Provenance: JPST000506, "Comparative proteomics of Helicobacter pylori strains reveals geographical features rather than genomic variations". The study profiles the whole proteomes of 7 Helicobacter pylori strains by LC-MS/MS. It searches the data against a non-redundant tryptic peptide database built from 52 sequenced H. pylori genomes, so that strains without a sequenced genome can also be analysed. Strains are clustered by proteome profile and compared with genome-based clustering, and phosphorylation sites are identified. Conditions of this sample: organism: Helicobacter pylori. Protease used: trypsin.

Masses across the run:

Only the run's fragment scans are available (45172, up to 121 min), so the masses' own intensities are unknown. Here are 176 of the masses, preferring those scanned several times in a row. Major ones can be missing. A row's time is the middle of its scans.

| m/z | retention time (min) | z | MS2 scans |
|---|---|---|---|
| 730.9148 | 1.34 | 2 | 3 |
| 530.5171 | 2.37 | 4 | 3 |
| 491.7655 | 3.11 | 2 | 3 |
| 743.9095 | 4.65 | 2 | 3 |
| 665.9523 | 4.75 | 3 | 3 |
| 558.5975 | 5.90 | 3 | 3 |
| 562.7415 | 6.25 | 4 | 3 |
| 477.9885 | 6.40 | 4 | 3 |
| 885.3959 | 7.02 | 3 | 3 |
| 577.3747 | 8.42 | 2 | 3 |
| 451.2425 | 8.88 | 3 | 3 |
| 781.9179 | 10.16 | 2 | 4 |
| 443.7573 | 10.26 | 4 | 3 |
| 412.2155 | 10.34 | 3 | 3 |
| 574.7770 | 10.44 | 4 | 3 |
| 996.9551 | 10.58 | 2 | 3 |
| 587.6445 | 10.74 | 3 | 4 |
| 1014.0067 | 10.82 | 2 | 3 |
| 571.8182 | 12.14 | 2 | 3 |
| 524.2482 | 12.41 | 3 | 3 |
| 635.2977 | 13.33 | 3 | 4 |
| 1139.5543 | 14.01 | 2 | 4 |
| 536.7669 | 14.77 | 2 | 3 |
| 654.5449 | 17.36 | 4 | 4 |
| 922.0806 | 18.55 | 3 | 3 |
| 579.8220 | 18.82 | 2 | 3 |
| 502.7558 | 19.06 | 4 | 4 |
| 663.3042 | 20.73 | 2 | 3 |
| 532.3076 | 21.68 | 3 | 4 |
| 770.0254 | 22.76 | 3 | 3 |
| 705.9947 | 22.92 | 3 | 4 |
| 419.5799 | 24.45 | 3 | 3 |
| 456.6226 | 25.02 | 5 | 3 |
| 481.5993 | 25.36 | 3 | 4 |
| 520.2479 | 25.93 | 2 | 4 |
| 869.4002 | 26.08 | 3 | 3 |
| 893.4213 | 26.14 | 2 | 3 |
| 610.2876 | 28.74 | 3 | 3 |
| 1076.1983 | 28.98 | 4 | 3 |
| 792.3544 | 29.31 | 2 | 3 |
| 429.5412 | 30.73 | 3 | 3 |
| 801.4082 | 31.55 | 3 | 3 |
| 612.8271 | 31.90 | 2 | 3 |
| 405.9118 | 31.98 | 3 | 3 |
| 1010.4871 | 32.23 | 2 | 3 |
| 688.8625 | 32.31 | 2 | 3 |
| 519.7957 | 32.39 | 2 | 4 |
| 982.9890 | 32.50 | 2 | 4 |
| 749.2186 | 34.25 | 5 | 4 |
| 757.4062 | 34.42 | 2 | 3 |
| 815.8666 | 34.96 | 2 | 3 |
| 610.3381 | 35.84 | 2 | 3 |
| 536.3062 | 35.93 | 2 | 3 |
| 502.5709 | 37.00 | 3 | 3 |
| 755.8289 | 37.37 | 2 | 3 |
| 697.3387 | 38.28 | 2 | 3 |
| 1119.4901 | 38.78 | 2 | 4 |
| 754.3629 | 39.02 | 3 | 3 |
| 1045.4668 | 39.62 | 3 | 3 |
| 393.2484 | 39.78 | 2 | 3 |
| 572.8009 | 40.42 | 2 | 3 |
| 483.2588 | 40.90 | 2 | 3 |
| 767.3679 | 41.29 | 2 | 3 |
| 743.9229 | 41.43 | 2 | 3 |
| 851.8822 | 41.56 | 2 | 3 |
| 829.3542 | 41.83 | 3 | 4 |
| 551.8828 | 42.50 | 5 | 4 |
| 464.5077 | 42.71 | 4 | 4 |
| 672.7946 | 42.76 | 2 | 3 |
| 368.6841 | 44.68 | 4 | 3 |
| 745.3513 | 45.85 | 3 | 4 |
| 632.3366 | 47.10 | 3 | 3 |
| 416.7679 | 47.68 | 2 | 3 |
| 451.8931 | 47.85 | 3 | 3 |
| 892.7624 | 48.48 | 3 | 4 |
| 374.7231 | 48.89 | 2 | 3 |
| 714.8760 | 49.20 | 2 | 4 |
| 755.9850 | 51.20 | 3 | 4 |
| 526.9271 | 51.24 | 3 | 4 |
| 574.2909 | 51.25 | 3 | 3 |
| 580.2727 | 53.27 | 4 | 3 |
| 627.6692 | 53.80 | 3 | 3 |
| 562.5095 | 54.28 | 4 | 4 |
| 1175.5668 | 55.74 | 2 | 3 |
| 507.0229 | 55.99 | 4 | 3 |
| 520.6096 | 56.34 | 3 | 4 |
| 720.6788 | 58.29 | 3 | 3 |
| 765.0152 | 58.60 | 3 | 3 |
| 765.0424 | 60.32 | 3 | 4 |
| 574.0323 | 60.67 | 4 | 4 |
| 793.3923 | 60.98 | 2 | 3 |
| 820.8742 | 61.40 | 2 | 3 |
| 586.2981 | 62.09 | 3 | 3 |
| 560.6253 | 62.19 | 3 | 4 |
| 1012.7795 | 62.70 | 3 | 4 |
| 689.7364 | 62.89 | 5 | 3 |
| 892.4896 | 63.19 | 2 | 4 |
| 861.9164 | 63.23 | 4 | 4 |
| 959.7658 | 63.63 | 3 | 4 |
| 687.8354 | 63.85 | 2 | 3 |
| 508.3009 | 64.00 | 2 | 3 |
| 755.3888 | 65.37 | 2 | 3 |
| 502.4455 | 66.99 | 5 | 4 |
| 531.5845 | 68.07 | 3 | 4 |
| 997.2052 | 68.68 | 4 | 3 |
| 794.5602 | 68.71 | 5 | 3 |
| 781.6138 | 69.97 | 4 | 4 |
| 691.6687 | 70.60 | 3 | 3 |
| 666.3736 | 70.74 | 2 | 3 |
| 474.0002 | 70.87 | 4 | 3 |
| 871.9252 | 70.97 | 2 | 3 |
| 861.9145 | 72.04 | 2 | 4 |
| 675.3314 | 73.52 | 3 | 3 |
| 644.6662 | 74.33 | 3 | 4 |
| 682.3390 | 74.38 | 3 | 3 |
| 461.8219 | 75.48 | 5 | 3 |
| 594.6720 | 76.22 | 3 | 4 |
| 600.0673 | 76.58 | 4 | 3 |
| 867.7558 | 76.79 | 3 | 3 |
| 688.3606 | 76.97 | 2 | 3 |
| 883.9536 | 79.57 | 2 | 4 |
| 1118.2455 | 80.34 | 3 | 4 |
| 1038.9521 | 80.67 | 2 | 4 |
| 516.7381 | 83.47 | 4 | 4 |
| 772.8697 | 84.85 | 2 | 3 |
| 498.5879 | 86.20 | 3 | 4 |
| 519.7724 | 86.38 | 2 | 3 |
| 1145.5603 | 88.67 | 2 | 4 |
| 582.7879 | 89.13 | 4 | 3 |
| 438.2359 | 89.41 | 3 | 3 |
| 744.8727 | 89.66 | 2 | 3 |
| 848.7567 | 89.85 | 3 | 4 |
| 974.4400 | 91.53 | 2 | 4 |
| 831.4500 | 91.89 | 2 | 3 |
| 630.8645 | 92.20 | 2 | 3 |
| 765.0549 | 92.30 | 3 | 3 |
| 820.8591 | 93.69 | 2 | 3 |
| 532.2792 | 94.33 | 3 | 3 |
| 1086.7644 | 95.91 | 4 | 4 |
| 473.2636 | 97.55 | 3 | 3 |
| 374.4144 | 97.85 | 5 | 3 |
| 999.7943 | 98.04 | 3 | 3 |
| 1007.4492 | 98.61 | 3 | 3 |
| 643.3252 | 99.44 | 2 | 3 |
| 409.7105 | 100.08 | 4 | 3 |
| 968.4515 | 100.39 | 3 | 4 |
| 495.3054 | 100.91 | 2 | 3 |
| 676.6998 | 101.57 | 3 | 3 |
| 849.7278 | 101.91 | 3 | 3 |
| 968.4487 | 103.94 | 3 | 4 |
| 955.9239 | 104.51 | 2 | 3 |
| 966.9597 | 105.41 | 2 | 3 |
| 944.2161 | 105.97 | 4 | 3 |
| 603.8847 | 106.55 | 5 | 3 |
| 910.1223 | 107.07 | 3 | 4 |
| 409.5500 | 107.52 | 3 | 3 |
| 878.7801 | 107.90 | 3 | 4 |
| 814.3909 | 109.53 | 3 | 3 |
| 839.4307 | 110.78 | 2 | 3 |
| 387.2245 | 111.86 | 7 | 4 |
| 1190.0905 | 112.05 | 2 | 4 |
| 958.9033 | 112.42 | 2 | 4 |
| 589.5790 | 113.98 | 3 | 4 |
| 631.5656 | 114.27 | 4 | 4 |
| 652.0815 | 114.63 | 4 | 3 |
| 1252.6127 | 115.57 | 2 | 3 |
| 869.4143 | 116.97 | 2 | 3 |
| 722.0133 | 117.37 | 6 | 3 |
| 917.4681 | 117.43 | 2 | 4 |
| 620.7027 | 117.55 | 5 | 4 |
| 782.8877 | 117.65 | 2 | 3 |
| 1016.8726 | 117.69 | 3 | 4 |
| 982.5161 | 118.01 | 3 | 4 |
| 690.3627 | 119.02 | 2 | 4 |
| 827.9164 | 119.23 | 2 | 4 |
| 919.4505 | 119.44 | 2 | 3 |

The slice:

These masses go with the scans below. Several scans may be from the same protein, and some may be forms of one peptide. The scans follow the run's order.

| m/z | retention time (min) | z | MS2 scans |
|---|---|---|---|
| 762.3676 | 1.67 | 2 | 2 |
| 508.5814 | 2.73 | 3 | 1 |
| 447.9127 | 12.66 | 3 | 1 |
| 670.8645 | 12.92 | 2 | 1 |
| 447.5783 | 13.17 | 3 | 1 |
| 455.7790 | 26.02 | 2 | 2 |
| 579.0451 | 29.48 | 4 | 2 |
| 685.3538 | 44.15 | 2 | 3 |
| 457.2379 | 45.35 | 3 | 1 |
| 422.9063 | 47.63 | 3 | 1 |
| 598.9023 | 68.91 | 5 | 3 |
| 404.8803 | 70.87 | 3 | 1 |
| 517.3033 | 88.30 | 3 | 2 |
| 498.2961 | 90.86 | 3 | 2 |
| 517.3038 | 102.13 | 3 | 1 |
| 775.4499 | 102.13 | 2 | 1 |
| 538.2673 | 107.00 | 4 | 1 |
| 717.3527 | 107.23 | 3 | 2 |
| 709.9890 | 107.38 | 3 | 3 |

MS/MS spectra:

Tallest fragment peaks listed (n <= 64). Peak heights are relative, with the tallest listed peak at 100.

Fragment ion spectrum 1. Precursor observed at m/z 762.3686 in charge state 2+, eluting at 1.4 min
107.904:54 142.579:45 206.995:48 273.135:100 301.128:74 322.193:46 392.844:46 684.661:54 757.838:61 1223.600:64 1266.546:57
Fragment assignments: y11 1223.60 | b2 +HY 301.13 | a2 273.14
Top candidate: HYPNAC[Carbamidomethyl]SVFISTK
Conf.: low
Could also be: none in contention
Source protein: Guanylate kinase (gmk, P56103), if the peptide is right

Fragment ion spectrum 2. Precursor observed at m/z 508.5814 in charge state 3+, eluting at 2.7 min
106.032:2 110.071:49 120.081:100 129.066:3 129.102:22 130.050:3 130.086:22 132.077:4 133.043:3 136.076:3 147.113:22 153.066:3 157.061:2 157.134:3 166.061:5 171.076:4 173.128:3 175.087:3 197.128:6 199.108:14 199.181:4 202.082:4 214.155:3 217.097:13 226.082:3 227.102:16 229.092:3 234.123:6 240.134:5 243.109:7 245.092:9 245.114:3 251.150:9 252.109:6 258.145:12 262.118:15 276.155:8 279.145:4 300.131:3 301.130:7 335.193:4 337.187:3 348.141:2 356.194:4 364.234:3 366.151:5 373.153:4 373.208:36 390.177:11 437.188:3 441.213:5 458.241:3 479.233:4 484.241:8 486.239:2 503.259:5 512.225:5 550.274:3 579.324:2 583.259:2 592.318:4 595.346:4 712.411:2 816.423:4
Fragment assignments: y1 +K 147.11 | y3 +ST 335.19 | y5 +FI 595.35 | b2 +HY 301.13 | b4 +PN 512.23 | b5 +A 583.26 | y1-H2O 129.10 | y1-NH3 130.09 | immonium H 110.07 | immonium F 120.08 | immonium C(cam) 133.04 | immonium Y 136.08
Top candidate: HYPNAC[Carbamidomethyl]SVFISTK
Conf.: high
Could also be: none in contention
Source protein: Guanylate kinase (gmk, P56103)

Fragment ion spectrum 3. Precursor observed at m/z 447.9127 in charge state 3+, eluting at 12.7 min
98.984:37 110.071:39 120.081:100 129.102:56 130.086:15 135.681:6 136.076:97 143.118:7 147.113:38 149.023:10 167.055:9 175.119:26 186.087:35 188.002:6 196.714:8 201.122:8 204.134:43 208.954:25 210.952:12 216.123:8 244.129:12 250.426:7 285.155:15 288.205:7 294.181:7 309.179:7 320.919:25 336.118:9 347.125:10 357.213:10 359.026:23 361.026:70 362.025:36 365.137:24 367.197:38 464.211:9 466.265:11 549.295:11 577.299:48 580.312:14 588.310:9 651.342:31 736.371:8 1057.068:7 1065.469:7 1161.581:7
Fragment assignments: y1 +K 147.11 | y2 +G 204.13 | y3 +Y 367.20 | y4 +V 466.27 | y5 +N 580.31 | y6 +A 651.34 | y10(2+) 549.30 | b2 +KD 244.13 | b4 +GY 464.21 | b5 +L 577.30 | y1-H2O 129.10 | y1-NH3 130.09 | int(ANV) 285.16 | int(DGY) 336.12 | immonium Y 136.08
Top candidate: KDGYLIANVYGK as its M+1 isotope
Conf.: high
Could also be: none in contention
Source protein: Large ribosomal subunit protein bL25 (rplY, P56078)

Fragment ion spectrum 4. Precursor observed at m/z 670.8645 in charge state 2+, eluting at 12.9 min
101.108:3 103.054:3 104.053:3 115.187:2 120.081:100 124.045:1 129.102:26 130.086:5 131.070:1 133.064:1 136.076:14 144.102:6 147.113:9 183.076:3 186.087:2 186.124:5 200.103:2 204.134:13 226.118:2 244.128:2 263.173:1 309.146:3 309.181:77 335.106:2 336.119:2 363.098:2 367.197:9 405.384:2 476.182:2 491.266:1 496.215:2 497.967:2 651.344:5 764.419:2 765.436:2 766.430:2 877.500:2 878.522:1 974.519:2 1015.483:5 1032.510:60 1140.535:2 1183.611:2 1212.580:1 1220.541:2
Fragment assignments: y1 +K 147.11 | y2 +G 204.13 | y3 +Y 367.20 | y6 +ANV 651.34 | y7 +I 764.42 | y8 +L 877.50 | b2 +KD 244.13 | b9 974.52 | y1-H2O 129.10 | y1-NH3 130.09 | y2-H2O 186.12 | b2-H2O 226.12 | a1 101.11 | immonium Y 136.08
Top candidate: KDGYLIANVYGK
Conf.: high
Could also be: none in contention
Source protein: Large ribosomal subunit protein bL25 (rplY, P56078)

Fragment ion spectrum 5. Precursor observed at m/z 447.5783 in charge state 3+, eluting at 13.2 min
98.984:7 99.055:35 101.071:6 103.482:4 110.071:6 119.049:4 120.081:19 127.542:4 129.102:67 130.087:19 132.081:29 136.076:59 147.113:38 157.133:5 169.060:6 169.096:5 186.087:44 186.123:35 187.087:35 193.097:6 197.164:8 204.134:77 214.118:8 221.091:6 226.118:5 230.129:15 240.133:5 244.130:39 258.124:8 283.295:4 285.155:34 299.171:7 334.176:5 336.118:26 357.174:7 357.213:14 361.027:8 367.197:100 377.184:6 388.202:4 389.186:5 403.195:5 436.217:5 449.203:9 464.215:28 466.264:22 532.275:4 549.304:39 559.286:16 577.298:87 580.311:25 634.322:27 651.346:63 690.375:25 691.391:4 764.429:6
The same neutral mass as scan 4, at another charge and at about the same time. The peaks in common include scan 4's b2, y1, y2, y3, y6 and y7.
Fragment assignments: y1 +K 147.11 | y2 +G 204.13 | y3 +Y 367.20 | y4 +V 466.26 | y5 +N 580.31 | y6 +A 651.35 | y7 +I 764.43 | y10(2+) +GYL 549.30 | b2 +KD 244.13 | b4 +GY 464.22 | b5 +L 577.30 | b6 +I 690.38 | y1-H2O 129.10 | y1-NH3 130.09 | y2-H2O 186.12 | y6-NH3 634.32 | b2-H2O 226.12 | b5-H2O 559.29 | a4 436.22 | int(AN) 186.09 | int(GY-CO) 193.10 | int(NV) 214.12 | int(GY) 221.09 | int(ANV) 285.16 | int(IAN) 299.17 | int(GYL) 334.18 | int(DGY) 336.12 | int(NVY) 377.18 | int(DGYL) 449.20 | immonium Y 136.08
Top candidate: KDGYLIANVYGK
Conf.: high
Could also be: none in contention
Source protein: Large ribosomal subunit protein bL25 (rplY, P56078)

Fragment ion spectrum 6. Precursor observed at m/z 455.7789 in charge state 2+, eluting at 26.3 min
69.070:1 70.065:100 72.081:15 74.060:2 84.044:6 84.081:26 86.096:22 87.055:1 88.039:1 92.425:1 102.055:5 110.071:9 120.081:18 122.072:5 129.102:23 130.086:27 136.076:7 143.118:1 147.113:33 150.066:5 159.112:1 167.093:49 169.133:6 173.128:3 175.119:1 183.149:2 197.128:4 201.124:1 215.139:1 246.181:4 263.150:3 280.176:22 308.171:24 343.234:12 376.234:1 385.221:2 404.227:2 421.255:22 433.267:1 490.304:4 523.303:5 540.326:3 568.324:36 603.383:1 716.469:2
Fragment assignments: y1 +K 147.11 | y2 +V 246.18 | y3 +P 343.23 | y4 +F 490.30 | y5 +I 603.38 | y6 +L 716.47 | b2 +[Carbamidomethyl]-HL 308.17 | b3 +I 421.26 | b4 +F 568.32 | y1-H2O 129.10 | y1-NH3 130.09 | a1 167.09 | a2 280.18 | a4 540.33 | int(PV-CO) 169.13 | int(PV) 197.13 | immonium P 70.07 | immonium V 72.08 | immonium K-NH3 84.08 | immonium L/I 86.10 | immonium H 110.07 | immonium F 120.08
Top candidate: [Carbamidomethyl]-HLIFPVK
Conf.: medium
Could also be: H[Carbamidomethyl]LIFPVK (very low)
Localization is not certain.
Source protein: Large ribosomal subunit protein bL25 (rplY, P56078)

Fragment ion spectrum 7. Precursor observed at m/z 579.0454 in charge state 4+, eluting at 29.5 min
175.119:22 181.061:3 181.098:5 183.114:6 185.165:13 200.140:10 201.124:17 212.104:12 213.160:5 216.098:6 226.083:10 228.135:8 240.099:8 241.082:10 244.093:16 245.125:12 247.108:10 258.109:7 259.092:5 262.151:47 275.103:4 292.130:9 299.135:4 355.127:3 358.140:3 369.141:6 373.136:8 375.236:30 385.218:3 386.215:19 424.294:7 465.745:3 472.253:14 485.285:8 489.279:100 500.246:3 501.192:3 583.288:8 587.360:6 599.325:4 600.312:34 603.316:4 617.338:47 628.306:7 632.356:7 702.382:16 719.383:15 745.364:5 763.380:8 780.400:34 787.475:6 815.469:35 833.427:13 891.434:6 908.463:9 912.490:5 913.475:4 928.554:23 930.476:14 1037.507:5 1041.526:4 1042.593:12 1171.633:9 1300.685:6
Fragment assignments: no ion series assigned
Top candidate: not identified

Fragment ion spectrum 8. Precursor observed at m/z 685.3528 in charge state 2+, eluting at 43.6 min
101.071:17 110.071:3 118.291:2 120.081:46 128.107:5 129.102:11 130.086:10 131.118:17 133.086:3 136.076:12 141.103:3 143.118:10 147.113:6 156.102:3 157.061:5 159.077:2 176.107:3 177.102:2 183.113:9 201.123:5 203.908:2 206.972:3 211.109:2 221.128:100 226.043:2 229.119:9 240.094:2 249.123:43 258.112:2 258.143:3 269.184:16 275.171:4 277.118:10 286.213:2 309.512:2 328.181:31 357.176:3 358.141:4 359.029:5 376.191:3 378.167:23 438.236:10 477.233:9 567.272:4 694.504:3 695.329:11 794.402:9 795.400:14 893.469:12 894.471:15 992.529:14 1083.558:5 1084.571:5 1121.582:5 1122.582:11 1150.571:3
Fragment assignments: y1 +K 147.11 | y2 +Q 275.17 | y3 +Y 438.24 | y4 +E 567.27 | y5 +Q 695.33 | y6 +V 794.40 | y7 +V 893.47 | y8 +V 992.53 | y9 +E 1121.58 | b2 +TF 249.12 | b3 +E 378.17 | b4 +V 477.23 | y1-H2O 129.10 | y1-NH3 130.09 | y2-NH3 258.14 | a2 221.13 | int(EV-CO) 201.12 | int(EV-H2O) 211.11 | int(EV) 229.12 | int(FE) 277.12 | int(VQE) 357.18 | immonium Q 101.07 | immonium F 120.08 | immonium Y 136.08
Top candidate: TFEVVVQEYQK
Conf.: high
Could also be: none in contention
Source protein: Large ribosomal subunit protein bL25 (rplY, P56078)

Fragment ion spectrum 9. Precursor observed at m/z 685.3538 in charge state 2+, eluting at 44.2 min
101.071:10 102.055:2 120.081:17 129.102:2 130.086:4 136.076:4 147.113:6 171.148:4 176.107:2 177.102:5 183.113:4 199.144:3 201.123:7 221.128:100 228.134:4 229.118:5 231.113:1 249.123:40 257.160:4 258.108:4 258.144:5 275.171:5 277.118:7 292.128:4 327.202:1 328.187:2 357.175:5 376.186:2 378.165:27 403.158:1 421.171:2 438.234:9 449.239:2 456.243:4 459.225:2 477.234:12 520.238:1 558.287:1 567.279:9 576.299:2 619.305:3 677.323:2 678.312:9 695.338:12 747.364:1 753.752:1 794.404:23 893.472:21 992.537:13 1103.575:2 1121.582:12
Same precursor as scan 8. Recurring here: that scan's y2, y3, y4, y5, y6, y7, y8 and y9.
Fragment assignments: y1 +K 147.11 | y2 +Q 275.17 | y3 +Y 438.23 | y4 +E 567.28 | y5 +Q 695.34 | y6 +V 794.40 | y7 +V 893.47 | y8 +V 992.54 | y9 +E 1121.58 | b2 +TF 249.12 | b3 +E 378.17 | b4 +V 477.23 | b5 +V 576.30 | y1-H2O 129.10 | y1-NH3 130.09 | y2-H2O 257.16 | y2-NH3 258.14 | y5-H2O 677.32 | y5-NH3 678.31 | y9-H2O 1103.58 | b2-H2O 231.11 | b4-H2O 459.23 | b5-H2O 558.29 | a2 221.13 | a4 449.24 | int(VV-CO) 171.15 | int(VV) 199.14 | int(EV-CO) 201.12 | int(VQ) 228.13 | int(EV) 229.12 | int(QE) 258.11 | int(FE) 277.12 | int(YQ) 292.13 | int(VVQ) 327.20 | int(EVV) 328.19 | int(VQE) 357.18 | int(FEV) 376.19 | int(QEY-H2O) 403.16 | int(QEY) 421.17 | int(VVQE) 456.24 | int(VQEY) 520.24 | immonium Q 101.07 | immonium E 102.06 | immonium F 120.08 | immonium Y 136.08
Top candidate: TFEVVVQEYQK
Conf.: high
Could also be: none in contention
Source protein: Large ribosomal subunit protein bL25 (rplY, P56078)

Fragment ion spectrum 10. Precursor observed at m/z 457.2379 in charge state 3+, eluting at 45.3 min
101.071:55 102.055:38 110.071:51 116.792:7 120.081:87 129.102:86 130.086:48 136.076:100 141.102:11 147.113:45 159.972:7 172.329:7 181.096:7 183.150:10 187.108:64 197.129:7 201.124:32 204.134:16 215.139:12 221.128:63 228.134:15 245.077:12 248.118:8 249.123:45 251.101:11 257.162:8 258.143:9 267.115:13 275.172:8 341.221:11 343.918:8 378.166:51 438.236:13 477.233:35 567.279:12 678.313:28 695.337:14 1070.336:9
Same neutral mass as scan 8, at another charge, but 2 min later. Recurring here: scan 8's b2, b3, b4, y1, y2, y3, y4 and y5.
Fragment assignments: y1 +K 147.11 | y2 +Q 275.17 | y3 +Y 438.24 | y4 +E 567.28 | y5 +Q 695.34 | b2 +TF 249.12 | b3 +E 378.17 | b4 +V 477.23 | y1-H2O 129.10 | y1-NH3 130.09 | y2-H2O 257.16 | y2-NH3 258.14 | y5-NH3 678.31 | a2 221.13 | int(VQ) 228.13 | immonium Q 101.07 | immonium E 102.06 | immonium F 120.08 | immonium Y 136.08
Top candidate: TFEVVVQEYQK
Conf.: high
Could also be: none in contention
Source protein: Large ribosomal subunit protein bL25 (rplY, P56078)

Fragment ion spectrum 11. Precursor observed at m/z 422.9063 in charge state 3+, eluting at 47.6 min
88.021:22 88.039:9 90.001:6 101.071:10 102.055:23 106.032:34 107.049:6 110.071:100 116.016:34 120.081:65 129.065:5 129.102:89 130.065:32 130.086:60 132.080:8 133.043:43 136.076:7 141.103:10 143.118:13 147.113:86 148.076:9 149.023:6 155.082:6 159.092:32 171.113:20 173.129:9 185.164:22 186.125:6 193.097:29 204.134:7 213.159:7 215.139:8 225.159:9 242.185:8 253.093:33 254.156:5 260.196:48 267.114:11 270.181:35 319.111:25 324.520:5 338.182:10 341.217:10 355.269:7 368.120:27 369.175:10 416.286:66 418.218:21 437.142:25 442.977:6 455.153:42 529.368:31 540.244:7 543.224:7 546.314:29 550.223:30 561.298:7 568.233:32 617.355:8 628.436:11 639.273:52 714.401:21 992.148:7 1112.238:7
Fragment assignments: y1 +K 147.11 | y2 +I 260.20 | y4 +GV 416.29 | y5 +I 529.37 | y6 +V 628.44 | b2 +DH 253.09 | b3 +D 368.12 | b4 +S 455.15 | b5 +I 568.23 | b6 +A 639.27 | y1-H2O 129.10 | y1-NH3 130.09 | y2-H2O 242.19 | b4-H2O 437.14 | b5-H2O 550.22 | a1 88.04 | a5 540.24 | int(AV-CO) 143.12 | int(AV) 171.11 | int(VI-CO) 185.16 | int(VI) 213.16 | int(VIG) 270.18 | int(AVIG) 341.22 | immonium H 110.07
Top candidate: DHDSIAVIGVIK
Conf.: high
Could also be: none in contention
Source protein: Large ribosomal subunit protein bL25 (rplY, P56078)

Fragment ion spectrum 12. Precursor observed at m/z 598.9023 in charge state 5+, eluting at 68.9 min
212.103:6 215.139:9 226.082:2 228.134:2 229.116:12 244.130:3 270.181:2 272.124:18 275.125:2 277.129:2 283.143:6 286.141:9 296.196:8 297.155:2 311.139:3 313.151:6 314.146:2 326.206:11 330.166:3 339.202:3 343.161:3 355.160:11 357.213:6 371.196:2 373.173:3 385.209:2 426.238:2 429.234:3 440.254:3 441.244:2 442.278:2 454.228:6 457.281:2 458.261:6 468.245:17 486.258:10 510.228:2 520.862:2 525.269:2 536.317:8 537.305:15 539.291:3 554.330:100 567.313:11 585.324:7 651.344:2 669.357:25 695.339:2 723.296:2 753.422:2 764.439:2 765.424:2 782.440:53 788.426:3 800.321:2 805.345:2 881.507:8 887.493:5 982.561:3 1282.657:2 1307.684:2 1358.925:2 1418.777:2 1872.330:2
Fragment assignments: no ion series assigned
Top candidate: unidentified

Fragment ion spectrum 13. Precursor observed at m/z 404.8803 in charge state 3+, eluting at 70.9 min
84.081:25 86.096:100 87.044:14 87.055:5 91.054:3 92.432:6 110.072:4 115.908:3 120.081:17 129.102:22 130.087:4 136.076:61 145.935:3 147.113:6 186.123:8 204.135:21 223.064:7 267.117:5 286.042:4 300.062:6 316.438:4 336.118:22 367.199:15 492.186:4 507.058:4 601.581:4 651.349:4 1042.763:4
Compared with scan 5, the neutral mass is about 128.09 Da lighter. The peaks in common include scan 5's y1, y2, y3 and y6. Moved by the same mass: that scan's b4 to 336.12 (b3 here).
Fragment assignments: y1 +K 147.11 | y2 +G 204.14 | y3 +Y 367.20 | y6 +ANV 651.35 | b3 +DGY 336.12 | y1-H2O 129.10 | y1-NH3 130.09 | y2-H2O 186.12 | immonium K-NH3 84.08 | immonium L/I 86.10 | immonium N 87.06 | immonium Y 136.08
Top candidate: DGYLIANVYGK
Conf.: high
Could also be: none in contention
Source protein: Large ribosomal subunit protein bL25 (rplY, P56078)

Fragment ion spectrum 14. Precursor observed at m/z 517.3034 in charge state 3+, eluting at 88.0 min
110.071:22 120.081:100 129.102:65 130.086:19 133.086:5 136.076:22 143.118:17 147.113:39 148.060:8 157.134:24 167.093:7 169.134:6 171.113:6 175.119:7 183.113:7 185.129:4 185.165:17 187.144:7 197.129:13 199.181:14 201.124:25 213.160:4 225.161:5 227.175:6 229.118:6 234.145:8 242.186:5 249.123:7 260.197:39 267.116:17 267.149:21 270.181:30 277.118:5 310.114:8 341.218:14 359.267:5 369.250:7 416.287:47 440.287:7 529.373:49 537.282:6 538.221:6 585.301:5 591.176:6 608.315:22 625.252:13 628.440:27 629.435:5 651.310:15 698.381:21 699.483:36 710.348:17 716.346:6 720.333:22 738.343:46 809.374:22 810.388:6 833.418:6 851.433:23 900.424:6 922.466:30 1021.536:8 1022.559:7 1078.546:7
Fragment assignments: y1 +K 147.11 | y2 +I 260.20 | y3 +V 359.27 | y4 +G 416.29 | y5 +I 529.37 | y6 +V 628.44 | y7 +A 699.48 | b1 +[Carbamidomethyl]-I 171.11 | b5 651.31 | b6 +S 738.34 | b7 +I 851.43 | b8 +A 922.47 | b9 +V 1021.54 | y1-H2O 129.10 | y1-NH3 130.09 | y2-H2O 242.19 | b6-H2O 720.33 | b7-H2O 833.42 | a1 143.12 | a6 710.35 | int(IA-CO) 157.13 | int(SI-H2O) 183.11 | int(IA) 185.13 | int(VI-CO) 185.17 | int(SI) 201.12 | int(VI) 213.16 | int(LD) 229.12 | int(VIG) 270.18 | int(AVIG) 341.22 | int(VIGV) 369.25 | immonium H 110.07
Top candidate: [Carbamidomethyl]-ILDHDSIAVIGVIK
Conf.: very low
Could also be: ILDH[Carbamidomethyl]DSIAVIGVIK (very low); ILDHD[Carbamidomethyl]SIAVIGVIK (very low); ILD[Carbamidomethyl]HDSIAVIGVIK (very low)
Localization is not certain.
Source protein: Large ribosomal subunit protein bL25 (rplY, P56078), if the peptide is right

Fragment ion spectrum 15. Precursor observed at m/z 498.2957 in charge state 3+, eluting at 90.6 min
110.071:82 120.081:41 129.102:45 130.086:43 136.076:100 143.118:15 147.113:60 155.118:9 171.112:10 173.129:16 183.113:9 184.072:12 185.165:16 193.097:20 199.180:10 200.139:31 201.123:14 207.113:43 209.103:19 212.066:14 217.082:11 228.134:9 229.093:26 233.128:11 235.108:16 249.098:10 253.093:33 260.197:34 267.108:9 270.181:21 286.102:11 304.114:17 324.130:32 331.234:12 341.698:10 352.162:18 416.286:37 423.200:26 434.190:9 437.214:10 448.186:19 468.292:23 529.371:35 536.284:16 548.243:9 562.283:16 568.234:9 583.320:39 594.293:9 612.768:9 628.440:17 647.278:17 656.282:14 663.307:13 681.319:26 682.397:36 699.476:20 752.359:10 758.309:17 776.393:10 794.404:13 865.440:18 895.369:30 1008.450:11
Relative to scan 11, the neutral mass is about 226.17 Da heavier. The peaks in common include scan 11's y1, y2, y4, y5 and y6. Moved by the same mass: scan 11's b3 to 594.29 (b5 here), b4 to 681.32 (b6 here), b5 to 794.40 (b7 here), b6 to 865.44 (b8 here).
Fragment assignments: y1 +K 147.11 | y2 +I 260.20 | y4 +GV 416.29 | y5 +I 529.37 | y6 +V 628.44 | y7 +A 699.48 | b5 594.29 | b6 +S 681.32 | b7 +I 794.40 | b8 +A 865.44 | y1-H2O 129.10 | y1-NH3 130.09 | b6-H2O 663.31 | b7-H2O 776.39 | a2 199.18 | int(VIG) 270.18 | immonium H 110.07
Top candidate: ILDHDSIAVIGVIK
Conf.: high
Could also be: none in contention
Source protein: Large ribosomal subunit protein bL25 (rplY, P56078)

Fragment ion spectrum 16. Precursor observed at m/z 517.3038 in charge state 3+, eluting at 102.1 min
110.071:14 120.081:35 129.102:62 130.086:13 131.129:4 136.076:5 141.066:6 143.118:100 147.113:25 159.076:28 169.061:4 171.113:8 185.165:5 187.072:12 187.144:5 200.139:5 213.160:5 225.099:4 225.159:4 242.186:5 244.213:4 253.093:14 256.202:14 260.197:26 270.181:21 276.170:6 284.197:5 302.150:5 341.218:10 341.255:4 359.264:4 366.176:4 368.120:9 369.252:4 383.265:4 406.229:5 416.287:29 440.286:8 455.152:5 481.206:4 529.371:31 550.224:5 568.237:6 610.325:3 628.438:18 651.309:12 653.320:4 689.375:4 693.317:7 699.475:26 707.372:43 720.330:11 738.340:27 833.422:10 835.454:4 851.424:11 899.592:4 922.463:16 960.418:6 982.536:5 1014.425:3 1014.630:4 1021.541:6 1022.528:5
Compared with scan 15, this peptide measures about 57.02 Da heavier. The peaks in common include that scan's y1, y2, y4, y5, y6 and y7. Moved by the same mass: that scan's b5 to 651.31, b6 to 738.34, b7 to 851.42, b8 to 922.46.
Fragment assignments: y1 +K 147.11 | y2 +I 260.20 | y3 +V 359.26 | y4 +G 416.29 | y5 +I 529.37 | y6 +V 628.44 | y7 +A 699.48 | y9 +SI 899.59 | b1 +[Carbamidomethyl]-I 171.11 | b2 +L 284.20 | b5 +DHD 651.31 | b6 +S 738.34 | b7 +I 851.42 | b8 +A 922.46 | y1-H2O 129.10 | y1-NH3 130.09 | y2-H2O 242.19 | y3-H2O 341.26 | b6-H2O 720.33 | b7-H2O 833.42 | a1 143.12 | a2 256.20 | int(VI-CO) 185.17 | int(VI) 213.16 | int(DH-CO) 225.10 | int(DH) 253.09 | int(VIG) 270.18 | int(AVIG) 341.22 | int(LDH) 366.18 | int(DHD) 368.12 | int(VIGV) 369.25 | int(IGVI) 383.27 | int(DHDS) 455.15 | int(LDHD) 481.21 | immonium H 110.07
Top candidate: [Carbamidomethyl]-ILDHDSIAVIGVIK
Conf.: fairly high
Could also be: none in contention
Source protein: Large ribosomal subunit protein bL25 (rplY, P56078)

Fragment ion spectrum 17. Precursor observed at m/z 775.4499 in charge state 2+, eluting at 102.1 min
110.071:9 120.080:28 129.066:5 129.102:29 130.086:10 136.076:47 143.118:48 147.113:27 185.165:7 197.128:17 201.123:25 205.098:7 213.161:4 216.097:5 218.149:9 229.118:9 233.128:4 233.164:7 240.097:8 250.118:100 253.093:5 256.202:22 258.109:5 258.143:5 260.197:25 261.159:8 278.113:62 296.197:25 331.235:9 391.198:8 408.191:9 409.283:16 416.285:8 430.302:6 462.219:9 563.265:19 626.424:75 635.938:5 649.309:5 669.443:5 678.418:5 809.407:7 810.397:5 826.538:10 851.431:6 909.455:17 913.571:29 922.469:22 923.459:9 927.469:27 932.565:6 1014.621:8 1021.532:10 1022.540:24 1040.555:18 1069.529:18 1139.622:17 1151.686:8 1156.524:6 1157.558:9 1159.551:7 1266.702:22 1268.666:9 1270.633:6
The same neutral mass as scan 16, at another charge and at about the same time. The peaks in common include scan 16's b7, b8, y1, y2 and y4.
Fragment assignments: y1 +K 147.11 | y2 +I 260.20 | y4 +GV 416.29 | y10 1014.62 | y11 +H 1151.69 | y12 +D 1266.70 | b7 851.43 | b8 +A 922.47 | b9 +V 1021.53 | y1-H2O 129.10 | y1-NH3 130.09 | a1 143.12 | a2 256.20 | immonium H 110.07
Top candidate: [Carbamidomethyl]-ILDHDSIAVIGVIK
Conf.: medium
Could also be: none in contention
Source protein: Large ribosomal subunit protein bL25 (rplY, P56078), if the peptide is right

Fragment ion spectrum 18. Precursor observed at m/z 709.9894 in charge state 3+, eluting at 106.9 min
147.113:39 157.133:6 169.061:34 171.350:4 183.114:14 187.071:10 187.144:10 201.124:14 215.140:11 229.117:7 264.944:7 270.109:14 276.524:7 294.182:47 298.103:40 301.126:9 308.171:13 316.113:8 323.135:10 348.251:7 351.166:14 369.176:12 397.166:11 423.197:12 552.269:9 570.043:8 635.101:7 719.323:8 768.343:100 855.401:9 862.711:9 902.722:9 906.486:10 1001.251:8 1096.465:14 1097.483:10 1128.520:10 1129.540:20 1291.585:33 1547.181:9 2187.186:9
Fragment assignments: y1 +K 147.11 | y2 +F 294.18 | y4 +EE 552.27 | y6 +SE 768.34 | y9 +NFV 1128.52 | y10 +Y 1291.59 | b2 +EG 187.07 | b3 +E 316.11 | b2-H2O 169.06 | b3-H2O 298.10 | b10-H2O 1096.47 | int(EV-CO) 201.12 | int(EV) 229.12 | int(GLH) 308.17 | int(DGLH) 423.20
Top candidate: EGEVDGLHYNFVSEEEFK
Conf.: fairly high
Could also be: none in contention
Source protein: Guanylate kinase (gmk, P56103)

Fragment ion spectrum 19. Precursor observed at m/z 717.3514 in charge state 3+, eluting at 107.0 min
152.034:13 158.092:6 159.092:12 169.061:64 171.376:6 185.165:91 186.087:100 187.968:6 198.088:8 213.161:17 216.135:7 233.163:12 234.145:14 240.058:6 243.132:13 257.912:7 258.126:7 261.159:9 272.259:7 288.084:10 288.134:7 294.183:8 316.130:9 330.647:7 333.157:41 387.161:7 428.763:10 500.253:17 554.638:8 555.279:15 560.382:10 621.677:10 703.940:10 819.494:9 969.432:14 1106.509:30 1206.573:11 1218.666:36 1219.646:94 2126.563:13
Fragment assignments: y2 +SK 234.15 | y5 +YGT 555.28 | y9 1106.51 | b2 +GQ 186.09 | b3 +F 333.16 | y2-H2O 216.14 | b2-NH3 169.06 | b3-NH3 316.13 | a2 158.09 | int(IV-CO) 185.17 | int(IV) 213.16 | int(FL-CO) 233.16 | int(LE) 243.13 | int(WA) 258.13 | int(FL) 261.16 | int(LEWA) 500.25
Top candidate: GQFLEWAIVHNHYYGTSK
Conf.: fairly high
Could also be: none in contention
Source protein: Guanylate kinase (gmk, P56103)

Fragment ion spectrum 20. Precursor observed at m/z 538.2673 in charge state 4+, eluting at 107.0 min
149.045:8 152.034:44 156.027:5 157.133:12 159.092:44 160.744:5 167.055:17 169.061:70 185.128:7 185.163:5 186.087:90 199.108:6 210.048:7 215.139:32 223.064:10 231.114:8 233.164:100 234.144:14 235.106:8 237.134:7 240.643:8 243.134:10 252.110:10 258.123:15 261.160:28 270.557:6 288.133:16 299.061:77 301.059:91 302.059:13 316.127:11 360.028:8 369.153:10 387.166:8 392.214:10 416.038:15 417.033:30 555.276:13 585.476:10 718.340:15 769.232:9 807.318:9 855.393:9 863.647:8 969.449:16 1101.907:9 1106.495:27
Same neutral mass as scan 19, at another charge and at about the same time. Recurring here: that scan's b2, y2, y5 and y9.
Fragment assignments: y2 +SK 234.14 | y4 +GT 392.21 | y5 +Y 555.28 | y6 +Y 718.34 | y7 +H 855.39 | y8 +N 969.45 | y9 +H 1106.50 | b2 +GQ 186.09 | y3-H2O(2+) 159.09 | b2-NH3 169.06 | b3-NH3 316.13 | int(EWA-H2O) 369.15 | int(EWA) 387.17
Top candidate: GQFLEWAIVHNHYYGTSK
Conf.: fairly high
Could also be: none in contention
Source protein: Guanylate kinase (gmk, P56103)

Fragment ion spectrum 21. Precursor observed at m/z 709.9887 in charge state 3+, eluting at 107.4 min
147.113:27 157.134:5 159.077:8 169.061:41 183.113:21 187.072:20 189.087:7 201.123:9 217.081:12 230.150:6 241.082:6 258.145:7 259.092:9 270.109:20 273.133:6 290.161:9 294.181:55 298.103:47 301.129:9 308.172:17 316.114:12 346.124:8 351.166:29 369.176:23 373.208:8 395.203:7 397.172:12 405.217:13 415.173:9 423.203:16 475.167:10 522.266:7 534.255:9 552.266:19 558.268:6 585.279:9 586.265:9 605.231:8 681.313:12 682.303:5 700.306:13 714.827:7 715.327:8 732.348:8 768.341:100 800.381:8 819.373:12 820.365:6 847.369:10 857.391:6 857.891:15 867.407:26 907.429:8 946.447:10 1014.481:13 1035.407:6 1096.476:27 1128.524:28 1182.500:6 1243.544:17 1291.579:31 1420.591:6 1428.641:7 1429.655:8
Same precursor as scan 18. The peaks in common include scan 18's b2, b3, y1, y2, y4, y6, y9 and y10.
Fragment assignments: y1 +K 147.11 | y2 +F 294.18 | y4 +EE 552.27 | y5 +E 681.31 | y6 +S 768.34 | y7 +V 867.41 | y8 +F 1014.48 | y9 +N 1128.52 | y10 +Y 1291.58 | y11 +H 1428.64 | y11(2+) 714.83 | y14(2+) +DGL 857.39 | b2 +EG 187.07 | b3 +E 316.11 | b7 700.31 | y3-H2O 405.22 | y4-H2O 534.26 | b2-H2O 169.06 | b3-H2O 298.10 | b4-H2O 397.17 | b7-H2O 682.30 | b8-H2O 819.37 | b10-H2O 1096.48 | b11-H2O 1243.54 | b13-H2O 1429.66 | b13-H2O(2+) 715.33 | a2 159.08 | int(SE-CO) 189.09 | int(SE) 217.08 | int(EE-H2O) 241.08 | int(EE) 259.09 | int(HY-CO) 273.13 | int(HY) 301.13 | int(GLH) 308.17 | int(SEE) 346.12 | int(HYN) 415.17 | int(SEEE) 475.17
Top candidate: EGEVDGLHYNFVSEEEFK
Conf.: high
Could also be: none in contention
Source protein: Guanylate kinase (gmk, P56103)

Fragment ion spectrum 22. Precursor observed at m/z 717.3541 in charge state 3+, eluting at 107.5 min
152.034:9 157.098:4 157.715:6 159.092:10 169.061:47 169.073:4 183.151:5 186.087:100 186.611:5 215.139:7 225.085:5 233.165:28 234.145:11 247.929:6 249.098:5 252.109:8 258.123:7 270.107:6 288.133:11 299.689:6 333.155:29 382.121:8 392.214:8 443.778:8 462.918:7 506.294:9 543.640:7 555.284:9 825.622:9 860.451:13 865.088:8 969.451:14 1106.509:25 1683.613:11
Same neutral mass as scan 20, at another charge and at about the same time. The peaks in common include scan 20's b2, y2, y4, y5, y8 and y9.
Fragment assignments: y2 +SK 234.15 | y4 +GT 392.21 | y5 +Y 555.28 | y8 +NHY 969.45 | y9 +H 1106.51 | b2 +GQ 186.09 | b3 +F 333.16 | y3-H2O(2+) 159.09 | b2-NH3 169.06 | int(HN) 252.11 | int(WA) 258.12
Top candidate: GQFLEWAIVHNHYYGTSK
Conf.: fairly high
Could also be: none in contention
Source protein: Guanylate kinase (gmk, P56103)

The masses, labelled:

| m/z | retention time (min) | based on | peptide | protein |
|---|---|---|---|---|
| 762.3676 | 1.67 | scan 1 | HYPNAC[Carbamidomethyl]SVFISTK (uncertain) | gmk, if the peptide is right |
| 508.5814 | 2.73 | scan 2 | HYPNAC[Carbamidomethyl]SVFISTK | gmk |
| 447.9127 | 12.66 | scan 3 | KDGYLIANVYGK as its M+1 isotope | rplY |
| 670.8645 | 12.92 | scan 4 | KDGYLIANVYGK | rplY |
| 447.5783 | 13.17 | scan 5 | KDGYLIANVYGK | rplY |
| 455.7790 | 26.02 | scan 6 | [Carbamidomethyl]-HLIFPVK (site uncertain) | rplY |
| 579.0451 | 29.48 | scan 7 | unknown | - |
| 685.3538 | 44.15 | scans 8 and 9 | TFEVVVQEYQK | rplY |
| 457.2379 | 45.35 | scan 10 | TFEVVVQEYQK | rplY |
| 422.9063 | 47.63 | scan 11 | DHDSIAVIGVIK | rplY |
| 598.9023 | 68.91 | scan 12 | unknown | - |
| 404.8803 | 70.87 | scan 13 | DGYLIANVYGK | rplY |
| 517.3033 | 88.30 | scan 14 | [Carbamidomethyl]-ILDHDSIAVIGVIK (only a guess) | rplY, if the peptide is right |
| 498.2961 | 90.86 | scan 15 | ILDHDSIAVIGVIK | rplY |
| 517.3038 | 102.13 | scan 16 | [Carbamidomethyl]-ILDHDSIAVIGVIK | rplY |
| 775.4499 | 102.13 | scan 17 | [Carbamidomethyl]-ILDHDSIAVIGVIK (uncertain) | rplY, if the peptide is right |
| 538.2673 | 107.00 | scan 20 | GQFLEWAIVHNHYYGTSK | gmk |
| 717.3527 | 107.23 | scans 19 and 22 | GQFLEWAIVHNHYYGTSK | gmk |
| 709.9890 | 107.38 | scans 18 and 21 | EGEVDGLHYNFVSEEEFK | gmk |

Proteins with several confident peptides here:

- Scans 2, 18, 19, 20, 21 and 22: 3 peptides of Guanylate kinase (gmk, P56103). These scans cover residues 45-62, 68-85 and 113-125 of its 206 residues. Scan 1 may belong here too.
- Scans 3, 4, 5, 6, 8, 9, 10, 11, 13, 15 and 16: 6 peptides of Large ribosomal subunit protein bL25 (rplY, P56078). These scans cover residues 20-31, 54-60, 65-75 and 163-176 of its 178 residues. Scans 14 and 17 may belong here too.